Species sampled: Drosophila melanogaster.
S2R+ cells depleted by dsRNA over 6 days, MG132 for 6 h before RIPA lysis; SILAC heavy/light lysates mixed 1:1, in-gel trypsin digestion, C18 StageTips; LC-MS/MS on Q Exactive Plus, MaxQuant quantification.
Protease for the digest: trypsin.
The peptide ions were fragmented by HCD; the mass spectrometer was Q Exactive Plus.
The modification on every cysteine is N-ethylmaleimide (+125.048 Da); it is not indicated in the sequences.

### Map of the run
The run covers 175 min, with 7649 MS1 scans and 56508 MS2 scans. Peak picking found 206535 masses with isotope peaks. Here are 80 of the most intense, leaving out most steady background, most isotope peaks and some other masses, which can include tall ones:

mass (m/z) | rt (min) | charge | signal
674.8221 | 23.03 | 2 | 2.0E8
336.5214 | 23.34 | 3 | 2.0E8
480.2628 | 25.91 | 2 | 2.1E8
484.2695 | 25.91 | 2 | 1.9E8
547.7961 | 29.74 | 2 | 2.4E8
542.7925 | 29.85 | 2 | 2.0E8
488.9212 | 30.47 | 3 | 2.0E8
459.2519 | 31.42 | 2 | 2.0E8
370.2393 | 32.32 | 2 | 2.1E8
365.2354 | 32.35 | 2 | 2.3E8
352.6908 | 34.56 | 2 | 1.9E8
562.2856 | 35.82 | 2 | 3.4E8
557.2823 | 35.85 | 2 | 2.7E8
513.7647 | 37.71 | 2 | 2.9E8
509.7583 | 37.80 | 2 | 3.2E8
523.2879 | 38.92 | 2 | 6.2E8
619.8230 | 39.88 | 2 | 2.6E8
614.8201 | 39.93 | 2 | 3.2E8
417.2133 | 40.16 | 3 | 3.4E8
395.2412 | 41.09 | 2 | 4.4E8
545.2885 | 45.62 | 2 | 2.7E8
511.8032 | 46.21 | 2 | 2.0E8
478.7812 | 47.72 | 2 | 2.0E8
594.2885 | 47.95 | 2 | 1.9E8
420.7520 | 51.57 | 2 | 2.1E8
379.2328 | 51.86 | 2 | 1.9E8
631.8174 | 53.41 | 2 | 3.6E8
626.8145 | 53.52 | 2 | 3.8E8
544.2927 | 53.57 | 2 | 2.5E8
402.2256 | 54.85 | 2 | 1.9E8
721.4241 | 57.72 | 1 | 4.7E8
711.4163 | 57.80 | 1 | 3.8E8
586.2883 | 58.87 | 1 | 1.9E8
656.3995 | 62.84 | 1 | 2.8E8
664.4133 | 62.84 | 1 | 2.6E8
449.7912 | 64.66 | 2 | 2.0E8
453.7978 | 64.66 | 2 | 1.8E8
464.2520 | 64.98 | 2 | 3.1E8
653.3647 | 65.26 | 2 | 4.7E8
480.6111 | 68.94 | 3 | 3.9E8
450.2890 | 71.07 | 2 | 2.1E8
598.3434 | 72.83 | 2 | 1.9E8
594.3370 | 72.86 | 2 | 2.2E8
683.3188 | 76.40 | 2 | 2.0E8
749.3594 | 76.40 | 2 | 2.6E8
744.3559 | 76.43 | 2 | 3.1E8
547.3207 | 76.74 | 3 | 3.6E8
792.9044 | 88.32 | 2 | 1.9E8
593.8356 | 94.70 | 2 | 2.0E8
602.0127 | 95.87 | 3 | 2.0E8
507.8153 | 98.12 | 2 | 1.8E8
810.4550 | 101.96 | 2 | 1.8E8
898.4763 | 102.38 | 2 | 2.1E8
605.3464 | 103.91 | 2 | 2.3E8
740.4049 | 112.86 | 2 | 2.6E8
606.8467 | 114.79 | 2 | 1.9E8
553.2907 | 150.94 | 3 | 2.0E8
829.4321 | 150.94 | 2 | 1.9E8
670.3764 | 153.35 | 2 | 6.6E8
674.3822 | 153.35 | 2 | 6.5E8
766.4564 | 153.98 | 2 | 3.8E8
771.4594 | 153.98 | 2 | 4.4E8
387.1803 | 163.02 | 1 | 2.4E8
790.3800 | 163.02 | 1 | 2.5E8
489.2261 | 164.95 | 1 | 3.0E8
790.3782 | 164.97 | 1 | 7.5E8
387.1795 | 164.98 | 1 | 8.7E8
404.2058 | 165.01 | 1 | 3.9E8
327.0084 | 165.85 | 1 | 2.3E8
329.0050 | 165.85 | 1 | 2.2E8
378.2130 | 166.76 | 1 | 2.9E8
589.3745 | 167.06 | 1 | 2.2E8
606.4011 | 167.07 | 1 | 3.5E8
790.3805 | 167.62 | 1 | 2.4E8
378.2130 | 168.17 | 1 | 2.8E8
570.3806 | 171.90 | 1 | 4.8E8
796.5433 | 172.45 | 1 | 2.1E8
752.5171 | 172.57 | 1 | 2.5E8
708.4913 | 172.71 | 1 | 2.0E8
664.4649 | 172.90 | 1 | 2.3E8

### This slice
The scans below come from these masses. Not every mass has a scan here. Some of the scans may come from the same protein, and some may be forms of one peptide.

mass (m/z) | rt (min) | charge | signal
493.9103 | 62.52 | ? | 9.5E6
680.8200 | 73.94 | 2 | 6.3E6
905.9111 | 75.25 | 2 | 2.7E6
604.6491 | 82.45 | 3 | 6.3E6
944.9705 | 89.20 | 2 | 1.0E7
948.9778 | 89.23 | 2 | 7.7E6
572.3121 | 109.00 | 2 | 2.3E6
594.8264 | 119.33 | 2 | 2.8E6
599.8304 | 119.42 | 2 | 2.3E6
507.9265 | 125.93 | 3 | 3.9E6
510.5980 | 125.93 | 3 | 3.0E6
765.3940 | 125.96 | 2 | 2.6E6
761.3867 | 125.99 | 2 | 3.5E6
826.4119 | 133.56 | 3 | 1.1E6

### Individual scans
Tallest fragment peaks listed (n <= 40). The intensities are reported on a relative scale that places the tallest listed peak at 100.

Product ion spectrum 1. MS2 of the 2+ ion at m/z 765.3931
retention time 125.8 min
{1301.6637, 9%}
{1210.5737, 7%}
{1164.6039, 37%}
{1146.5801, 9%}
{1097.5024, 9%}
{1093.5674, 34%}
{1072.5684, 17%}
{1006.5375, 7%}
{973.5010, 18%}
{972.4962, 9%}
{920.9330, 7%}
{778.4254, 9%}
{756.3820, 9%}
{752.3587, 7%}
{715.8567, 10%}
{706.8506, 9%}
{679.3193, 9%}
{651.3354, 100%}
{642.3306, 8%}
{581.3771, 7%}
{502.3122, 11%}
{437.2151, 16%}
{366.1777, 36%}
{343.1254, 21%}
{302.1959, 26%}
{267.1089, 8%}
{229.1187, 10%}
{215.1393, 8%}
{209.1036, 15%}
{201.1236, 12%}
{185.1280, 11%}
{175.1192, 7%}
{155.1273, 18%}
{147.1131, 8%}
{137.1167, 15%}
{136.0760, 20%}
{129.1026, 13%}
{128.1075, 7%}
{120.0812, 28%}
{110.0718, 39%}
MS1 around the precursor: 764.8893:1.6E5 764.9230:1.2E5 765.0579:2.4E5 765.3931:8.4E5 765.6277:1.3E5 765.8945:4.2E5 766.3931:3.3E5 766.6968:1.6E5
Annotation:
155.1273 y1 +K[Label:13C(6)15N(2)]
302.1959 y2 +F
502.3122 y4 +SI
778.4254 y6 +FE
1006.5375 y8 +DI
1093.5674 y9 +S
1164.6039 y10 +A
1301.6637 y11 +H
651.3354 y11++
715.8567 y12++ +E
229.1187 b2 +VE
366.1777 b3 +H
437.2151 b4 +A
752.3587 b7 +SDI
137.1167 y1-H2O
642.3306 y11-H2O++
706.8506 y12-H2O++
1210.5737 b11-H2O
679.3193 b12-H2O++
201.1236 a2
756.3820 p-H2O++
209.1036 int. HA
267.1089 int. EH
110.0718 imm. H
120.0812 imm. F
Potential peptides:
* VEHASDIFESIFK[Label:13C(6)15N(2)] | 99%
From: Phosphatidylinositol-3-phosphatase SAC1 (Sac1, Q9W0I6)

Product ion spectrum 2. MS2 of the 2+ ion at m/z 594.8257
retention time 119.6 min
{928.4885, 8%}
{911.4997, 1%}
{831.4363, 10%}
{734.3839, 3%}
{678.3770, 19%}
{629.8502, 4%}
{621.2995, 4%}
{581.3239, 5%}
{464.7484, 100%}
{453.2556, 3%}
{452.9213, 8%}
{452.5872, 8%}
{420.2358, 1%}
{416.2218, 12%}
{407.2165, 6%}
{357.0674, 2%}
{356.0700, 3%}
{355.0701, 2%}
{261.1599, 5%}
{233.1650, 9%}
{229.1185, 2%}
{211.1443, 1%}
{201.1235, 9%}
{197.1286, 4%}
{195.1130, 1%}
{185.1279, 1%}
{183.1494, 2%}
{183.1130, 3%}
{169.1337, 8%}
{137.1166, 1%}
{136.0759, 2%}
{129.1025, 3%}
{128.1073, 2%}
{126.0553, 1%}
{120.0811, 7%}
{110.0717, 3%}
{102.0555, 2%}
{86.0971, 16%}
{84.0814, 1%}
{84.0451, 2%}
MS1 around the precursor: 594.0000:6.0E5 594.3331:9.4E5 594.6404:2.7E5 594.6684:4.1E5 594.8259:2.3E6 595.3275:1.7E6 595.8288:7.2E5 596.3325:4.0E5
Annotation:
621.2995 y5
734.3839 y6 +I
831.4363 y7 +P
416.2218 y7++
928.4885 y8 +P
464.7484 y8++
261.1599 b2 +LF
407.2165 y7-H2O++
233.1650 a2
183.1130 int. IS-H2O
183.1494 int. PI-CO
195.1130 int. PP
201.1235 int. IS
211.1443 int. PI
86.0971 imm. L/I
120.0811 imm. F
Potential peptides:
* LFPPISFRDP | 90%
From: Phosphatidylinositol-3-phosphatase SAC1 (Sac1, Q9W0I6)

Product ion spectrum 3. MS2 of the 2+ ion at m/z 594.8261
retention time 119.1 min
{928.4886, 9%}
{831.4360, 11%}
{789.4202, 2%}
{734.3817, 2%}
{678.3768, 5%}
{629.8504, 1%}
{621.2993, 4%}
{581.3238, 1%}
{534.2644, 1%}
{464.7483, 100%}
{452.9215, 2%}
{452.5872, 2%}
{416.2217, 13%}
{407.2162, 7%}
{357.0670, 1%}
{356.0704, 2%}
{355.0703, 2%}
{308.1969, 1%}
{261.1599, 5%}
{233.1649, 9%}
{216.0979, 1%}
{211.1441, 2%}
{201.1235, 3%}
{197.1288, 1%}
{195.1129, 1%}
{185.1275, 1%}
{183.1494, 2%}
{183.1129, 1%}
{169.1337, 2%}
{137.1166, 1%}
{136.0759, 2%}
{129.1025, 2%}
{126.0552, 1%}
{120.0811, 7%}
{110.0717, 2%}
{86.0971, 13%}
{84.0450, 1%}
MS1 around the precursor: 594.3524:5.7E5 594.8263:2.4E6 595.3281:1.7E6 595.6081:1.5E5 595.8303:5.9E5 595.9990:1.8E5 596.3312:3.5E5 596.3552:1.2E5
Same precursor as scan 2 and at about the same time. The peaks in common include scan 2's b2, y5, y6, y7, y7++, y8 and y8++.
Annotation:
534.2644 y4
621.2993 y5 +S
734.3817 y6 +I
831.4360 y7 +P
416.2217 y7++
928.4886 y8 +P
464.7483 y8++
261.1599 b2 +LF
407.2162 y7-H2O++
233.1649 a2
183.1129 int. IS-H2O
183.1494 int. PI-CO
195.1129 int. PP
201.1235 int. IS
211.1441 int. PI
308.1969 int. PPI
86.0971 imm. L/I
120.0811 imm. F
Potential peptides:
* LFPPISFRDP | 99%
From: Phosphatidylinositol-3-phosphatase SAC1 (Sac1, Q9W0I6)

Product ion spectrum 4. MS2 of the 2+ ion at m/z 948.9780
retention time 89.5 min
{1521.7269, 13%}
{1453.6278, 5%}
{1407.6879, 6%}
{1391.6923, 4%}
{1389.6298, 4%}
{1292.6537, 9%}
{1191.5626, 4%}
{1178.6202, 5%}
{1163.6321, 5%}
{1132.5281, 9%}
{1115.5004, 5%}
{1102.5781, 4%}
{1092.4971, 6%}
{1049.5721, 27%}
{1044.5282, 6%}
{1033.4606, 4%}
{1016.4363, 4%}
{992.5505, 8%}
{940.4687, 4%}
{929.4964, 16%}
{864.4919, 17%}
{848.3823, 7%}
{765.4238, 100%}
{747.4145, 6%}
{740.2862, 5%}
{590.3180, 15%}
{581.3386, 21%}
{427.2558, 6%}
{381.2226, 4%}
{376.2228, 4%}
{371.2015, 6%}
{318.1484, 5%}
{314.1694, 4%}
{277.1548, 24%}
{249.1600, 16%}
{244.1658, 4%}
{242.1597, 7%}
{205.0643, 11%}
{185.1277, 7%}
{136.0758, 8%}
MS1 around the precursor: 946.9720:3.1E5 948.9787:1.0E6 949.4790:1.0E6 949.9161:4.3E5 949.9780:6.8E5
Annotation:
242.1597 y2 +SK[Label:13C(6)15N(2)]
371.2015 y3 +E
581.3386 y5 +PL
765.4238 y7 +PS
864.4919 y8 +V
992.5505 y10 +GA
1049.5721 y11 +G
1178.6202 y12 +E
1292.6537 y13 +N
1407.6879 y14 +D
1521.7269 y15 +N
277.1548 b2 +YL
376.2228 b3 +V
848.3823 b7
1033.4606 b10 +GGA
1132.5281 b11 +V
747.4145 y7-H2O
1016.4363 b10-NH3
1115.5004 b11-NH3
249.1600 a2
940.4687 p-NH3++
136.0758 imm. Y
Potential peptides:
* YLVNDNEGGAVPSPLESK[Label:13C(6)15N(2)] | 99%
From: Phosphatidylinositol-3-phosphatase SAC1 (Sac1, Q9W0I6)

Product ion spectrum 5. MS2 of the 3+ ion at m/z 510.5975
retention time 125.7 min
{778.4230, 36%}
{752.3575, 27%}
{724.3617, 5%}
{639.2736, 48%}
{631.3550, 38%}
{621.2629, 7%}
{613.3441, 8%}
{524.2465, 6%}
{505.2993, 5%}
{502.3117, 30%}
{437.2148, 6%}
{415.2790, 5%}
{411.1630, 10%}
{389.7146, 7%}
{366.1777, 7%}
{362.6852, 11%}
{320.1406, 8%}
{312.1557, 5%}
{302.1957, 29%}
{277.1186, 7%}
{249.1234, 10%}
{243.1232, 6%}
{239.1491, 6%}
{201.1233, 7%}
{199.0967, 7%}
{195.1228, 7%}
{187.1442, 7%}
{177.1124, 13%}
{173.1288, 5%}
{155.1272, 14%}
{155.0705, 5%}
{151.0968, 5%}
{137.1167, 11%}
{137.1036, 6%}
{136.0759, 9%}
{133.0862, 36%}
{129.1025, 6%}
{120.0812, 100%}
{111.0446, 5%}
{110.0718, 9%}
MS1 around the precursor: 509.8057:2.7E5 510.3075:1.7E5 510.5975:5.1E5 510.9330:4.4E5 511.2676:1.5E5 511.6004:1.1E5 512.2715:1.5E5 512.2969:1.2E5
The same neutral mass as scan 1, at another charge and at about the same time. The peaks in common include that scan's b3, b4, b7, y1, y2, y4 and y6.
Annotation:
155.1272 y1 +K[Label:13C(6)15N(2)]
302.1957 y2 +F
415.2790 y3 +I
502.3117 y4 +S
631.3550 y5 +E
778.4230 y6 +F
389.7146 y6++
366.1777 b3 +VEH
437.2148 b4 +A
524.2465 b5 +S
639.2736 b6 +D
320.1406 b6++
752.3575 b7 +I
137.1167 y1-H2O
613.3441 y5-H2O
621.2629 b6-H2O
201.1233 a2
724.3617 a7
249.1234 int. FE-CO
277.1186 int. FE
411.1630 int. HASD
110.0718 imm. H
120.0812 imm. F
Potential peptides:
* VEHASDIFESIFK[Label:13C(6)15N(2)] | 99%
From: Phosphatidylinositol-3-phosphatase SAC1 (Sac1, Q9W0I6)

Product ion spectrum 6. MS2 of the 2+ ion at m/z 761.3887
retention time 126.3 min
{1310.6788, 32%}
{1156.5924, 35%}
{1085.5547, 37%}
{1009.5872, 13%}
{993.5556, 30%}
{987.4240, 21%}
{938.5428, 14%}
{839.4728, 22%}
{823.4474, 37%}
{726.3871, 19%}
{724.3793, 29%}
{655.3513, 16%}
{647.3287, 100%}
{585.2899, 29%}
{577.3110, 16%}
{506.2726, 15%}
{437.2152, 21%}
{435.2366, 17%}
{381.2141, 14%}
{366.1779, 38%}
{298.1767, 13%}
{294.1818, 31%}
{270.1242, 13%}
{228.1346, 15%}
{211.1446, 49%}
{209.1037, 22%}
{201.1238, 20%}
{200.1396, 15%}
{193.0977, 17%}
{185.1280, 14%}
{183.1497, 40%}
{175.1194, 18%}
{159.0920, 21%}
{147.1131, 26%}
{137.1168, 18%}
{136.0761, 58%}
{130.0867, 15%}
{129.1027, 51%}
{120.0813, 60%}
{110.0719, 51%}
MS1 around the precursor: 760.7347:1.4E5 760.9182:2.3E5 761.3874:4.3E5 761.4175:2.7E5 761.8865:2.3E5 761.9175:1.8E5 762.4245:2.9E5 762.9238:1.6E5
Compared with scan 5, the neutral mass is about 8.01 Da lighter. Shared peaks include that scan's b3 and b4. Moved by the same mass: that scan's y2 to 294.1818.
Annotation:
147.1131 y1 +K
294.1818 y2 +F
1085.5547 y9
1156.5924 y10 +A
647.3287 y11++ +H
366.1779 b3 +VEH
437.2152 b4 +A
129.1027 y1-H2O
130.0867 y1-NH3
201.1238 a2
110.0719 imm. H
120.0813 imm. F
Potential peptides:
* VEHASDIFESIFK | 90%
From: Phosphatidylinositol-3-phosphatase SAC1 (Sac1, Q9W0I6)

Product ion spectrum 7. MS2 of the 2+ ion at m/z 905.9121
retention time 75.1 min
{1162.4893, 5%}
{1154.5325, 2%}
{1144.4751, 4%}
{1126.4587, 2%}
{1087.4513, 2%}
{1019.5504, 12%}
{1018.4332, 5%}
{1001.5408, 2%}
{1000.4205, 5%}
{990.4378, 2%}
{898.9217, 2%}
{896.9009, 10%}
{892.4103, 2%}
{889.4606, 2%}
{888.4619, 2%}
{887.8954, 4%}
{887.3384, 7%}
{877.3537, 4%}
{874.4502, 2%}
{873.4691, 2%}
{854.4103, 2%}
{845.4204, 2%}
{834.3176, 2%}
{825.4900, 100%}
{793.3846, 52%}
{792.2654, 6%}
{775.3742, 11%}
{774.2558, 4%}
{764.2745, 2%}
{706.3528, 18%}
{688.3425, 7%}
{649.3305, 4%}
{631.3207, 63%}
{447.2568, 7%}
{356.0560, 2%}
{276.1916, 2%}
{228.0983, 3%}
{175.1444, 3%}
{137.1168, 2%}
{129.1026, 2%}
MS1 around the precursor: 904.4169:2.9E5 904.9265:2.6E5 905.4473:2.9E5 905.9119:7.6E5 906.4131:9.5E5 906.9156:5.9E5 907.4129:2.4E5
Annotation: none
Potential peptides: unknown

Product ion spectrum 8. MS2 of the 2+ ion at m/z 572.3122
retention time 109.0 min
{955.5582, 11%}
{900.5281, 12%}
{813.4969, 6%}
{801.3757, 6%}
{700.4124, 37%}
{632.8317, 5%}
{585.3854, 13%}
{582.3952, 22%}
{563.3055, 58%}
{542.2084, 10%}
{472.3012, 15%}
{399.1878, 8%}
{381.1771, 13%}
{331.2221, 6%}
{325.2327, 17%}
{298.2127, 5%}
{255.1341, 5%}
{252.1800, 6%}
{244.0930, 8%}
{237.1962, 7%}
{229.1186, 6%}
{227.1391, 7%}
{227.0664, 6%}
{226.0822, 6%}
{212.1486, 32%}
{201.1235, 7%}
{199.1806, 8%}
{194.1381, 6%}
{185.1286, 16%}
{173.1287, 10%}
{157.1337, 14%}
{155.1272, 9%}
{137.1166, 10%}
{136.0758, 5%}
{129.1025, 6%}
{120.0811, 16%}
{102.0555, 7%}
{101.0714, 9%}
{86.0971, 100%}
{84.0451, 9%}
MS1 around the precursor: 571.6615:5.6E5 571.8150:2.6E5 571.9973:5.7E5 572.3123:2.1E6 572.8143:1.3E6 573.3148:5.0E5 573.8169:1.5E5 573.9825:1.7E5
Annotation:
155.1272 y1 +K[Label:13C(6)15N(2)]
212.1486 y2 +G
325.2327 y3 +L
472.3012 y4 +F
585.3854 y5 +L
700.4124 y6 +D
813.4969 y7 +I
900.5281 y8 +S
244.0930 b2 +QD
137.1166 y1-H2O
194.1381 y2-H2O
226.0822 b2-H2O
227.0664 b2-NH3
542.2084 b5-NH3
801.3757 b7-H2O
101.0714 a1
563.3055 p-H2O++
173.1287 int. SI-CO
201.1235 int. SI
229.1186 int. ID
84.0451 imm. Q-NH3
86.0971 imm. L/I
120.0811 imm. F
Potential peptides:
* QDSIDLFLGK[Label:13C(6)15N(2)] | 99%
From: Phosphatidylinositol-3-phosphatase SAC1 (Sac1, Q9W0I6)

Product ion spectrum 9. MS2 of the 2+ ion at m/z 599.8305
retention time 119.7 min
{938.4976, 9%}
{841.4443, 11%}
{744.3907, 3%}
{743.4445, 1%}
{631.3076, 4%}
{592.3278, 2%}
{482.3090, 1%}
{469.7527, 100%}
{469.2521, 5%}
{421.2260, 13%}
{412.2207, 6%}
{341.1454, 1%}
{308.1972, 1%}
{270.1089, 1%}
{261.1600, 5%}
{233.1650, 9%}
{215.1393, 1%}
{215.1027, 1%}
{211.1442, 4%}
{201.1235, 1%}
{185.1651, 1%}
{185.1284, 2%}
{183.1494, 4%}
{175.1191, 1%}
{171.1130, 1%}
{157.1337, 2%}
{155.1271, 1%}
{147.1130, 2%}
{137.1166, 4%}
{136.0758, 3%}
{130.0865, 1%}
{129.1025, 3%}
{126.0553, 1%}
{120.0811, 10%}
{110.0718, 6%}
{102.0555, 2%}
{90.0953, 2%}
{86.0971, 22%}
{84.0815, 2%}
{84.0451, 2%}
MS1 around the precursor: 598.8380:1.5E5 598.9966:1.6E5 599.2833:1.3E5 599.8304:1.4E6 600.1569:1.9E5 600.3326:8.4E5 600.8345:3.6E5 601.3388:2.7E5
Against scan 3, the neutral mass is about 10.01 Da heavier. Recurring here: scan 3's b2. Shifted by that mass, divided by the ion's charge: scan 3's y5 to 631.3076, y6 to 744.3907, y7 to 841.4443, y7++ to 421.2260, y8 to 938.4976.
Annotation:
631.3076 y5
744.3907 y6 +I
841.4443 y7 +P
421.2260 y7++
938.4976 y8 +P
469.7527 y8++
261.1600 b2 +LF
412.2207 y7-H2O++
233.1650 a2
183.1494 int. PI-CO
201.1235 int. IS
211.1442 int. PI
308.1972 int. PPI
86.0971 imm. L/I
120.0811 imm. F
Potential peptides:
* LFPPISFR[Label:13C(6)15N(4)]DP | 75%
From: Phosphatidylinositol-3-phosphatase SAC1 (Sac1, Q9W0I6), if the peptide is right

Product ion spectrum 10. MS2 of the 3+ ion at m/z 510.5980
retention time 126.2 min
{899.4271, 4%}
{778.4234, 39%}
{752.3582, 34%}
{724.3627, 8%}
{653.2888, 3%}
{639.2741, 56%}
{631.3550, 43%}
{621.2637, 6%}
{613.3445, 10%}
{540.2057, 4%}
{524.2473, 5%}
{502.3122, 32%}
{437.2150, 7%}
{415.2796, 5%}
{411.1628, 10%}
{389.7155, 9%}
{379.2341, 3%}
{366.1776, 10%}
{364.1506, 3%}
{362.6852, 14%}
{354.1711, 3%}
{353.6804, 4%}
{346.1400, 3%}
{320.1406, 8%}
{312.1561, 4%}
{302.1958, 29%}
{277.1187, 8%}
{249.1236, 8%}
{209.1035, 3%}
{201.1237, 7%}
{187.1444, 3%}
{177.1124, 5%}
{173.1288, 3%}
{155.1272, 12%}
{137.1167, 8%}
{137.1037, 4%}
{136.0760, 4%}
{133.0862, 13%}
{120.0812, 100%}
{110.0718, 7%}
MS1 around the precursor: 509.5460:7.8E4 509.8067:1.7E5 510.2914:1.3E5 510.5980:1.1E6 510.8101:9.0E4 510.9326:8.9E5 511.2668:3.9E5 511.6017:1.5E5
Same neutral mass as scan 1, at another charge and at about the same time. Recurring here: scan 1's b3, b4, b7, y1, y2, y4 and y6.
Annotation:
155.1272 y1 +K[Label:13C(6)15N(2)]
302.1958 y2 +F
415.2796 y3 +I
502.3122 y4 +S
631.3550 y5 +E
778.4234 y6 +F
389.7155 y6++
366.1776 b3 +VEH
437.2150 b4 +A
524.2473 b5 +S
639.2741 b6 +D
320.1406 b6++
752.3582 b7 +I
899.4271 b8 +F
137.1167 y1-H2O
613.3445 y5-H2O
621.2637 b6-H2O
201.1237 a2
724.3627 a7
209.1035 int. HA
249.1236 int. FE-CO
277.1187 int. FE
346.1400 int. FES-H2O
364.1506 int. FES
411.1628 int. HASD
110.0718 imm. H
120.0812 imm. F
Potential peptides:
* VEHASDIFESIFK[Label:13C(6)15N(2)] | 99%
From: Phosphatidylinositol-3-phosphatase SAC1 (Sac1, Q9W0I6)

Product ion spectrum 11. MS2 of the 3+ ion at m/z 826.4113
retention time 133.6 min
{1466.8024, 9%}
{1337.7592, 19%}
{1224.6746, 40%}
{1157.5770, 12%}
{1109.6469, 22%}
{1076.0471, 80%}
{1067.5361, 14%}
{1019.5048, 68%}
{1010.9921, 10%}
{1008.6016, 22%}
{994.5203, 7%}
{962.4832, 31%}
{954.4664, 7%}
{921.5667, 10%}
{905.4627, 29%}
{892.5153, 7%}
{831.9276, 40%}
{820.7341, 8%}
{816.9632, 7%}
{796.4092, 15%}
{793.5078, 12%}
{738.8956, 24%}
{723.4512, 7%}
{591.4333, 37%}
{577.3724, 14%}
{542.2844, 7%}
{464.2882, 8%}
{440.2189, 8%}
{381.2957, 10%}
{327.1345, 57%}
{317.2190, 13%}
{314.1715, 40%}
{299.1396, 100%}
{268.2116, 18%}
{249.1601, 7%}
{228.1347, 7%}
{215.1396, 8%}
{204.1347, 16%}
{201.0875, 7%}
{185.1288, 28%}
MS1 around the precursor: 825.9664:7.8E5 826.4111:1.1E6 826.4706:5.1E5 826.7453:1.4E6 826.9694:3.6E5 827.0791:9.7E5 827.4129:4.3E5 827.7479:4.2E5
Annotation:
204.1347 y2 +GK
317.2190 y3 +L
464.2882 y4 +F
577.3724 y5 +L
892.5153 y8 +SID
738.8956 y13++
796.4092 y14++ +D
831.9276 y15++ +A
905.4627 y16++ +F
962.4832 y17++ +N
1019.5048 y18++ +N
1076.0471 y19++ +L
1157.5770 y20++ +Y
327.1345 b2 +YY
440.2189 b3 +L
1010.9921 y18-NH3++
1067.5361 y19-NH3++
299.1396 a2
820.7341 p-NH3+++
228.1347 int. LN
Potential peptides:
* YYLNNFADGQRQDSIDLFLGK | 99%
From: Phosphatidylinositol-3-phosphatase SAC1 (Sac1, Q9W0I6)

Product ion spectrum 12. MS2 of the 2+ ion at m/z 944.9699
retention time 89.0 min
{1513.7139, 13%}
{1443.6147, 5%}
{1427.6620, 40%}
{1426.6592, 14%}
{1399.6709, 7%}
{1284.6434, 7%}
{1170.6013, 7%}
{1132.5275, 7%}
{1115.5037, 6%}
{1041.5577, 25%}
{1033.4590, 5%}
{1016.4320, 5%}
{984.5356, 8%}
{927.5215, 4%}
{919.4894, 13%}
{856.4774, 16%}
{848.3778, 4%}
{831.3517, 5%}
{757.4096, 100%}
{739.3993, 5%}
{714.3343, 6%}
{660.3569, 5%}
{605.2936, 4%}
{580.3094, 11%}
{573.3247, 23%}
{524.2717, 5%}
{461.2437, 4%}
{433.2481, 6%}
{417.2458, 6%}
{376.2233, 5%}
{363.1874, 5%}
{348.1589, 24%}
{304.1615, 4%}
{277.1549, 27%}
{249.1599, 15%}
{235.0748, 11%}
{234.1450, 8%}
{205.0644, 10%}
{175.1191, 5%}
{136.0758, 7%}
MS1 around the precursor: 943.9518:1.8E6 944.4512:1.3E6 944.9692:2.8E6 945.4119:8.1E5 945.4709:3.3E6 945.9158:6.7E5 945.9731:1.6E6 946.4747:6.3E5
Relative to scan 4, this peptide measures about 8.02 Da lighter. Recurring here: scan 4's b2, b3, b7, b10 and b11. Shifted by that mass: that scan's y2 to 234.1450, y3 to 363.1874, y5 to 573.3247, y7 to 757.4096, y8 to 856.4774.
Annotation:
234.1450 y2 +SK
363.1874 y3 +E
573.3247 y5 +PL
660.3569 y6 +S
757.4096 y7 +P
856.4774 y8 +V
927.5215 y9 +A
984.5356 y10 +G
1041.5577 y11 +G
1170.6013 y12 +E
1284.6434 y13 +N
1399.6709 y14 +D
1513.7139 y15 +N
277.1549 b2 +YL
376.2233 b3 +V
605.2936 b5 +ND
848.3778 b7 +NE
1033.4590 b10 +GGA
1132.5275 b11 +V
739.3993 y7-H2O
831.3517 b7-NH3
1016.4320 b10-NH3
1115.5037 b11-NH3
249.1599 a2
524.2717 int. PSPLE
136.0758 imm. Y
Potential peptides:
* YLVNDNEGGAVPSPLESK | 99%
From: Phosphatidylinositol-3-phosphatase SAC1 (Sac1, Q9W0I6)

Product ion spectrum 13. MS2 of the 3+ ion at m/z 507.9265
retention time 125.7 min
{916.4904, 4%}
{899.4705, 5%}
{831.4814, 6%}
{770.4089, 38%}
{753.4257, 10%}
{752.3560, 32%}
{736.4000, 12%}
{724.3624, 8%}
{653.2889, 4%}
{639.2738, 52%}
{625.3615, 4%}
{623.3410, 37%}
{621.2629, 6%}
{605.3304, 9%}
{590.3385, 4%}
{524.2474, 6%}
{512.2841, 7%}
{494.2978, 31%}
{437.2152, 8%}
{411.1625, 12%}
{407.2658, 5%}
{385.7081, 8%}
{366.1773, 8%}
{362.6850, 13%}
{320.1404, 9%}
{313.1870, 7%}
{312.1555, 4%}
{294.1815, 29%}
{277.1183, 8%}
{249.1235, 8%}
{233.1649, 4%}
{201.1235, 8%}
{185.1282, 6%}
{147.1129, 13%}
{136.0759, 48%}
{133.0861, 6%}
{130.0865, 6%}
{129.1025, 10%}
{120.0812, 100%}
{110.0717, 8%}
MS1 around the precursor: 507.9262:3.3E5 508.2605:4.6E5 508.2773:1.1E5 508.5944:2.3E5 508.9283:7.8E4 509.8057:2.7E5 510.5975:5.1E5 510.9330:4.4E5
Same neutral mass as scan 6, in a different charge state. Shared peaks include scan 6's b3, b4, y1 and y2.
Annotation:
147.1129 y1 +K
294.1815 y2 +F
407.2658 y3 +I
494.2978 y4 +S
623.3410 y5 +E
770.4089 y6 +F
385.7081 y6++
366.1773 b3 +VEH
437.2152 b4 +A
524.2474 b5 +S
639.2738 b6 +D
320.1404 b6++
752.3560 b7 +I
129.1025 y1-H2O
130.0865 y1-NH3
605.3304 y5-H2O
621.2629 b6-H2O
201.1235 a2
724.3624 a7
249.1235 int. FE-CO
277.1183 int. FE
411.1625 int. HASD
110.0717 imm. H
120.0812 imm. F
Potential peptides:
* VEHASDIFESIFK | 99%
From: Phosphatidylinositol-3-phosphatase SAC1 (Sac1, Q9W0I6)

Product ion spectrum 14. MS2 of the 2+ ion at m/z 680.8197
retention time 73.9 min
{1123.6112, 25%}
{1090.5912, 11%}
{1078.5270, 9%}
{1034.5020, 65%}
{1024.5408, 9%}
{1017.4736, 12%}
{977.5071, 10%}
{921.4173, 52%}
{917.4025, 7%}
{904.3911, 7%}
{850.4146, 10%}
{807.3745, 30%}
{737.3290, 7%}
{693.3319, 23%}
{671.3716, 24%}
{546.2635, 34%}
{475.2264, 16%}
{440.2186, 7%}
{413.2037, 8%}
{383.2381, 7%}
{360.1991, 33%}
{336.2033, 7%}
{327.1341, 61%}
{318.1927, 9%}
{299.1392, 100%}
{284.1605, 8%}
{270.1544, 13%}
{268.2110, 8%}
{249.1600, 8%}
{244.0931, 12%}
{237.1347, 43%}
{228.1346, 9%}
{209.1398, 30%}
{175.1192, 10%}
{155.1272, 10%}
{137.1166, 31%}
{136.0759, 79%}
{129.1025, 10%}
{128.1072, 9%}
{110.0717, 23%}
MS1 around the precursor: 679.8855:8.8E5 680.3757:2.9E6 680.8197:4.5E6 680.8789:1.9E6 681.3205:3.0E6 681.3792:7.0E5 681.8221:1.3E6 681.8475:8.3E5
Annotation:
175.1192 y1 +R
360.1991 y3 +GQ
475.2264 y4 +D
546.2635 y5 +A
693.3319 y6 +F
807.3745 y7 +N
921.4173 y8 +N
1034.5020 y9 +L
327.1341 b2 +YY
440.2186 b3 +L
904.3911 y8-NH3
1017.4736 y9-NH3
299.1392 a2
228.1346 int. LN
244.0931 int. ADG
136.0759 imm. Y
Potential peptides:
* YYLNNFADGQR | 99%
From: Phosphatidylinositol-3-phosphatase SAC1 (Sac1, Q9W0I6)

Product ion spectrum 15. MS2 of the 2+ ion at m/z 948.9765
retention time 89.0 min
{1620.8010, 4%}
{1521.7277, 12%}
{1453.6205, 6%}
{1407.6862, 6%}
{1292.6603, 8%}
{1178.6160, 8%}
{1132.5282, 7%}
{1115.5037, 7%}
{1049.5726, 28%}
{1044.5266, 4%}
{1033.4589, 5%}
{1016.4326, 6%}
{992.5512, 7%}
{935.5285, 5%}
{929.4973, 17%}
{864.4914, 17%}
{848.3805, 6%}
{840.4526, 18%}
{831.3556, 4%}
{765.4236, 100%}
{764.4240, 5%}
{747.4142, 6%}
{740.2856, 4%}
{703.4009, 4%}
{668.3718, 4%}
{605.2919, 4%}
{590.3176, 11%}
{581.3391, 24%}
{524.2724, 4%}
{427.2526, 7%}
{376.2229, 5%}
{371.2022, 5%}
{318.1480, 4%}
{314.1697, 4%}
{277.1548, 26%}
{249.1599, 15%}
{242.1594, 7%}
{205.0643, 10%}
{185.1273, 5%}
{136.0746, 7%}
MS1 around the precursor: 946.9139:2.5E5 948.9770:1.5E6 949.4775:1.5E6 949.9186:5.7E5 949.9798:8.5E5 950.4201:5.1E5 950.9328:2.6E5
The same precursor as scan 4 and at about the same time. The peaks in common include scan 4's y7, y8, y10, y11, y12, y13, y14 and y15.
Annotation:
242.1594 y2 +SK[Label:13C(6)15N(2)]
371.2022 y3 +E
581.3391 y5 +PL
668.3718 y6 +S
765.4236 y7 +P
864.4914 y8 +V
935.5285 y9 +A
992.5512 y10 +G
1049.5726 y11 +G
1178.6160 y12 +E
1292.6603 y13 +N
1407.6862 y14 +D
1521.7277 y15 +N
1620.8010 y16 +V
277.1548 b2 +YL
376.2229 b3 +V
605.2919 b5 +ND
848.3805 b7 +NE
1033.4589 b10 +GGA
1132.5282 b11 +V
747.4142 y7-H2O
831.3556 b7-NH3
1016.4326 b10-NH3
1115.5037 b11-NH3
249.1599 a2
524.2724 int. PSPLE
136.0746 imm. Y
Potential peptides:
* YLVNDNEGGAVPSPLESK[Label:13C(6)15N(2)] | 99%
From: Phosphatidylinositol-3-phosphatase SAC1 (Sac1, Q9W0I6)

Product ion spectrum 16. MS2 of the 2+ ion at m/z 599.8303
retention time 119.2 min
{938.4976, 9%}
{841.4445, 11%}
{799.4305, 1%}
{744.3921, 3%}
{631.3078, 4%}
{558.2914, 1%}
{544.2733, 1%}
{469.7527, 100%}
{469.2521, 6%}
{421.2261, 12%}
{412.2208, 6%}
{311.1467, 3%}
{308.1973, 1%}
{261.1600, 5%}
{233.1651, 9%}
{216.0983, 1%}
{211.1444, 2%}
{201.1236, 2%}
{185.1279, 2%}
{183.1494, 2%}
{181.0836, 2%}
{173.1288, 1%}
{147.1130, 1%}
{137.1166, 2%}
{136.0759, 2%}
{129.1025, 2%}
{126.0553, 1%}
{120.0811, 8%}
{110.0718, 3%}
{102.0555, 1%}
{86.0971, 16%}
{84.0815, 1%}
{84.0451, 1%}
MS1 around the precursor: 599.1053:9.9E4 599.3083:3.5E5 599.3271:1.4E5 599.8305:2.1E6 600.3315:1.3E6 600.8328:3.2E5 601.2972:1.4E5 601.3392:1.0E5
Compared with scan 3, the neutral mass is about 10.01 Da heavier. The peaks in common include that scan's b2. Moved by the same mass, divided by the ion's charge: that scan's y4 to 544.2733, y5 to 631.3078, y6 to 744.3921, y7 to 841.4445, y7++ to 421.2261.
Annotation:
544.2733 y4
631.3078 y5 +S
744.3921 y6 +I
841.4445 y7 +P
421.2261 y7++
938.4976 y8 +P
469.7527 y8++
261.1600 b2 +LF
412.2208 y7-H2O++
233.1651 a2
173.1288 int. IS-CO
183.1494 int. PI-CO
201.1236 int. IS
211.1444 int. PI
308.1973 int. PPI
86.0971 imm. L/I
120.0811 imm. F
Potential peptides:
* LFPPISFR[Label:13C(6)15N(4)]DP | 99%
From: Phosphatidylinositol-3-phosphatase SAC1 (Sac1, Q9W0I6)

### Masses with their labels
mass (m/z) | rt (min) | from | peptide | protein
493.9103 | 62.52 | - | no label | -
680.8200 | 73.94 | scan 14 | YYLNNFADGQR | Sac1
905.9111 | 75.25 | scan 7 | no label | -
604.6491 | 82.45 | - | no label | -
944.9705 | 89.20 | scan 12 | YLVNDNEGGAVPSPLESK | Sac1
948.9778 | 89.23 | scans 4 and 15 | YLVNDNEGGAVPSPLESK[Label:13C(6)15N(2)] | Sac1
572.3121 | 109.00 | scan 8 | QDSIDLFLGK[Label:13C(6)15N(2)] | Sac1
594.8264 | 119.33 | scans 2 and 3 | LFPPISFRDP | Sac1
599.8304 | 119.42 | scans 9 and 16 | LFPPISFR[Label:13C(6)15N(4)]DP | Sac1
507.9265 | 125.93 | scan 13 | VEHASDIFESIFK | Sac1
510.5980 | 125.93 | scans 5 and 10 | VEHASDIFESIFK[Label:13C(6)15N(2)] | Sac1
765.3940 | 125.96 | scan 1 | VEHASDIFESIFK[Label:13C(6)15N(2)] | Sac1
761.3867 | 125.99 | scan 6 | VEHASDIFESIFK | Sac1
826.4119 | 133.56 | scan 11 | YYLNNFADGQRQDSIDLFLGK | Sac1

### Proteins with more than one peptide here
- Scans 1, 2, 3, 4, 5, 6, 8, 10, 11, 12, 13, 14, 15 and 16: 6 peptides of Phosphatidylinositol-3-phosphatase SAC1 (Sac1, Q9W0I6). These scans cover residues 423-435, 481-519 and 583-592 of its 592 residues. Scan 9 may belong here too.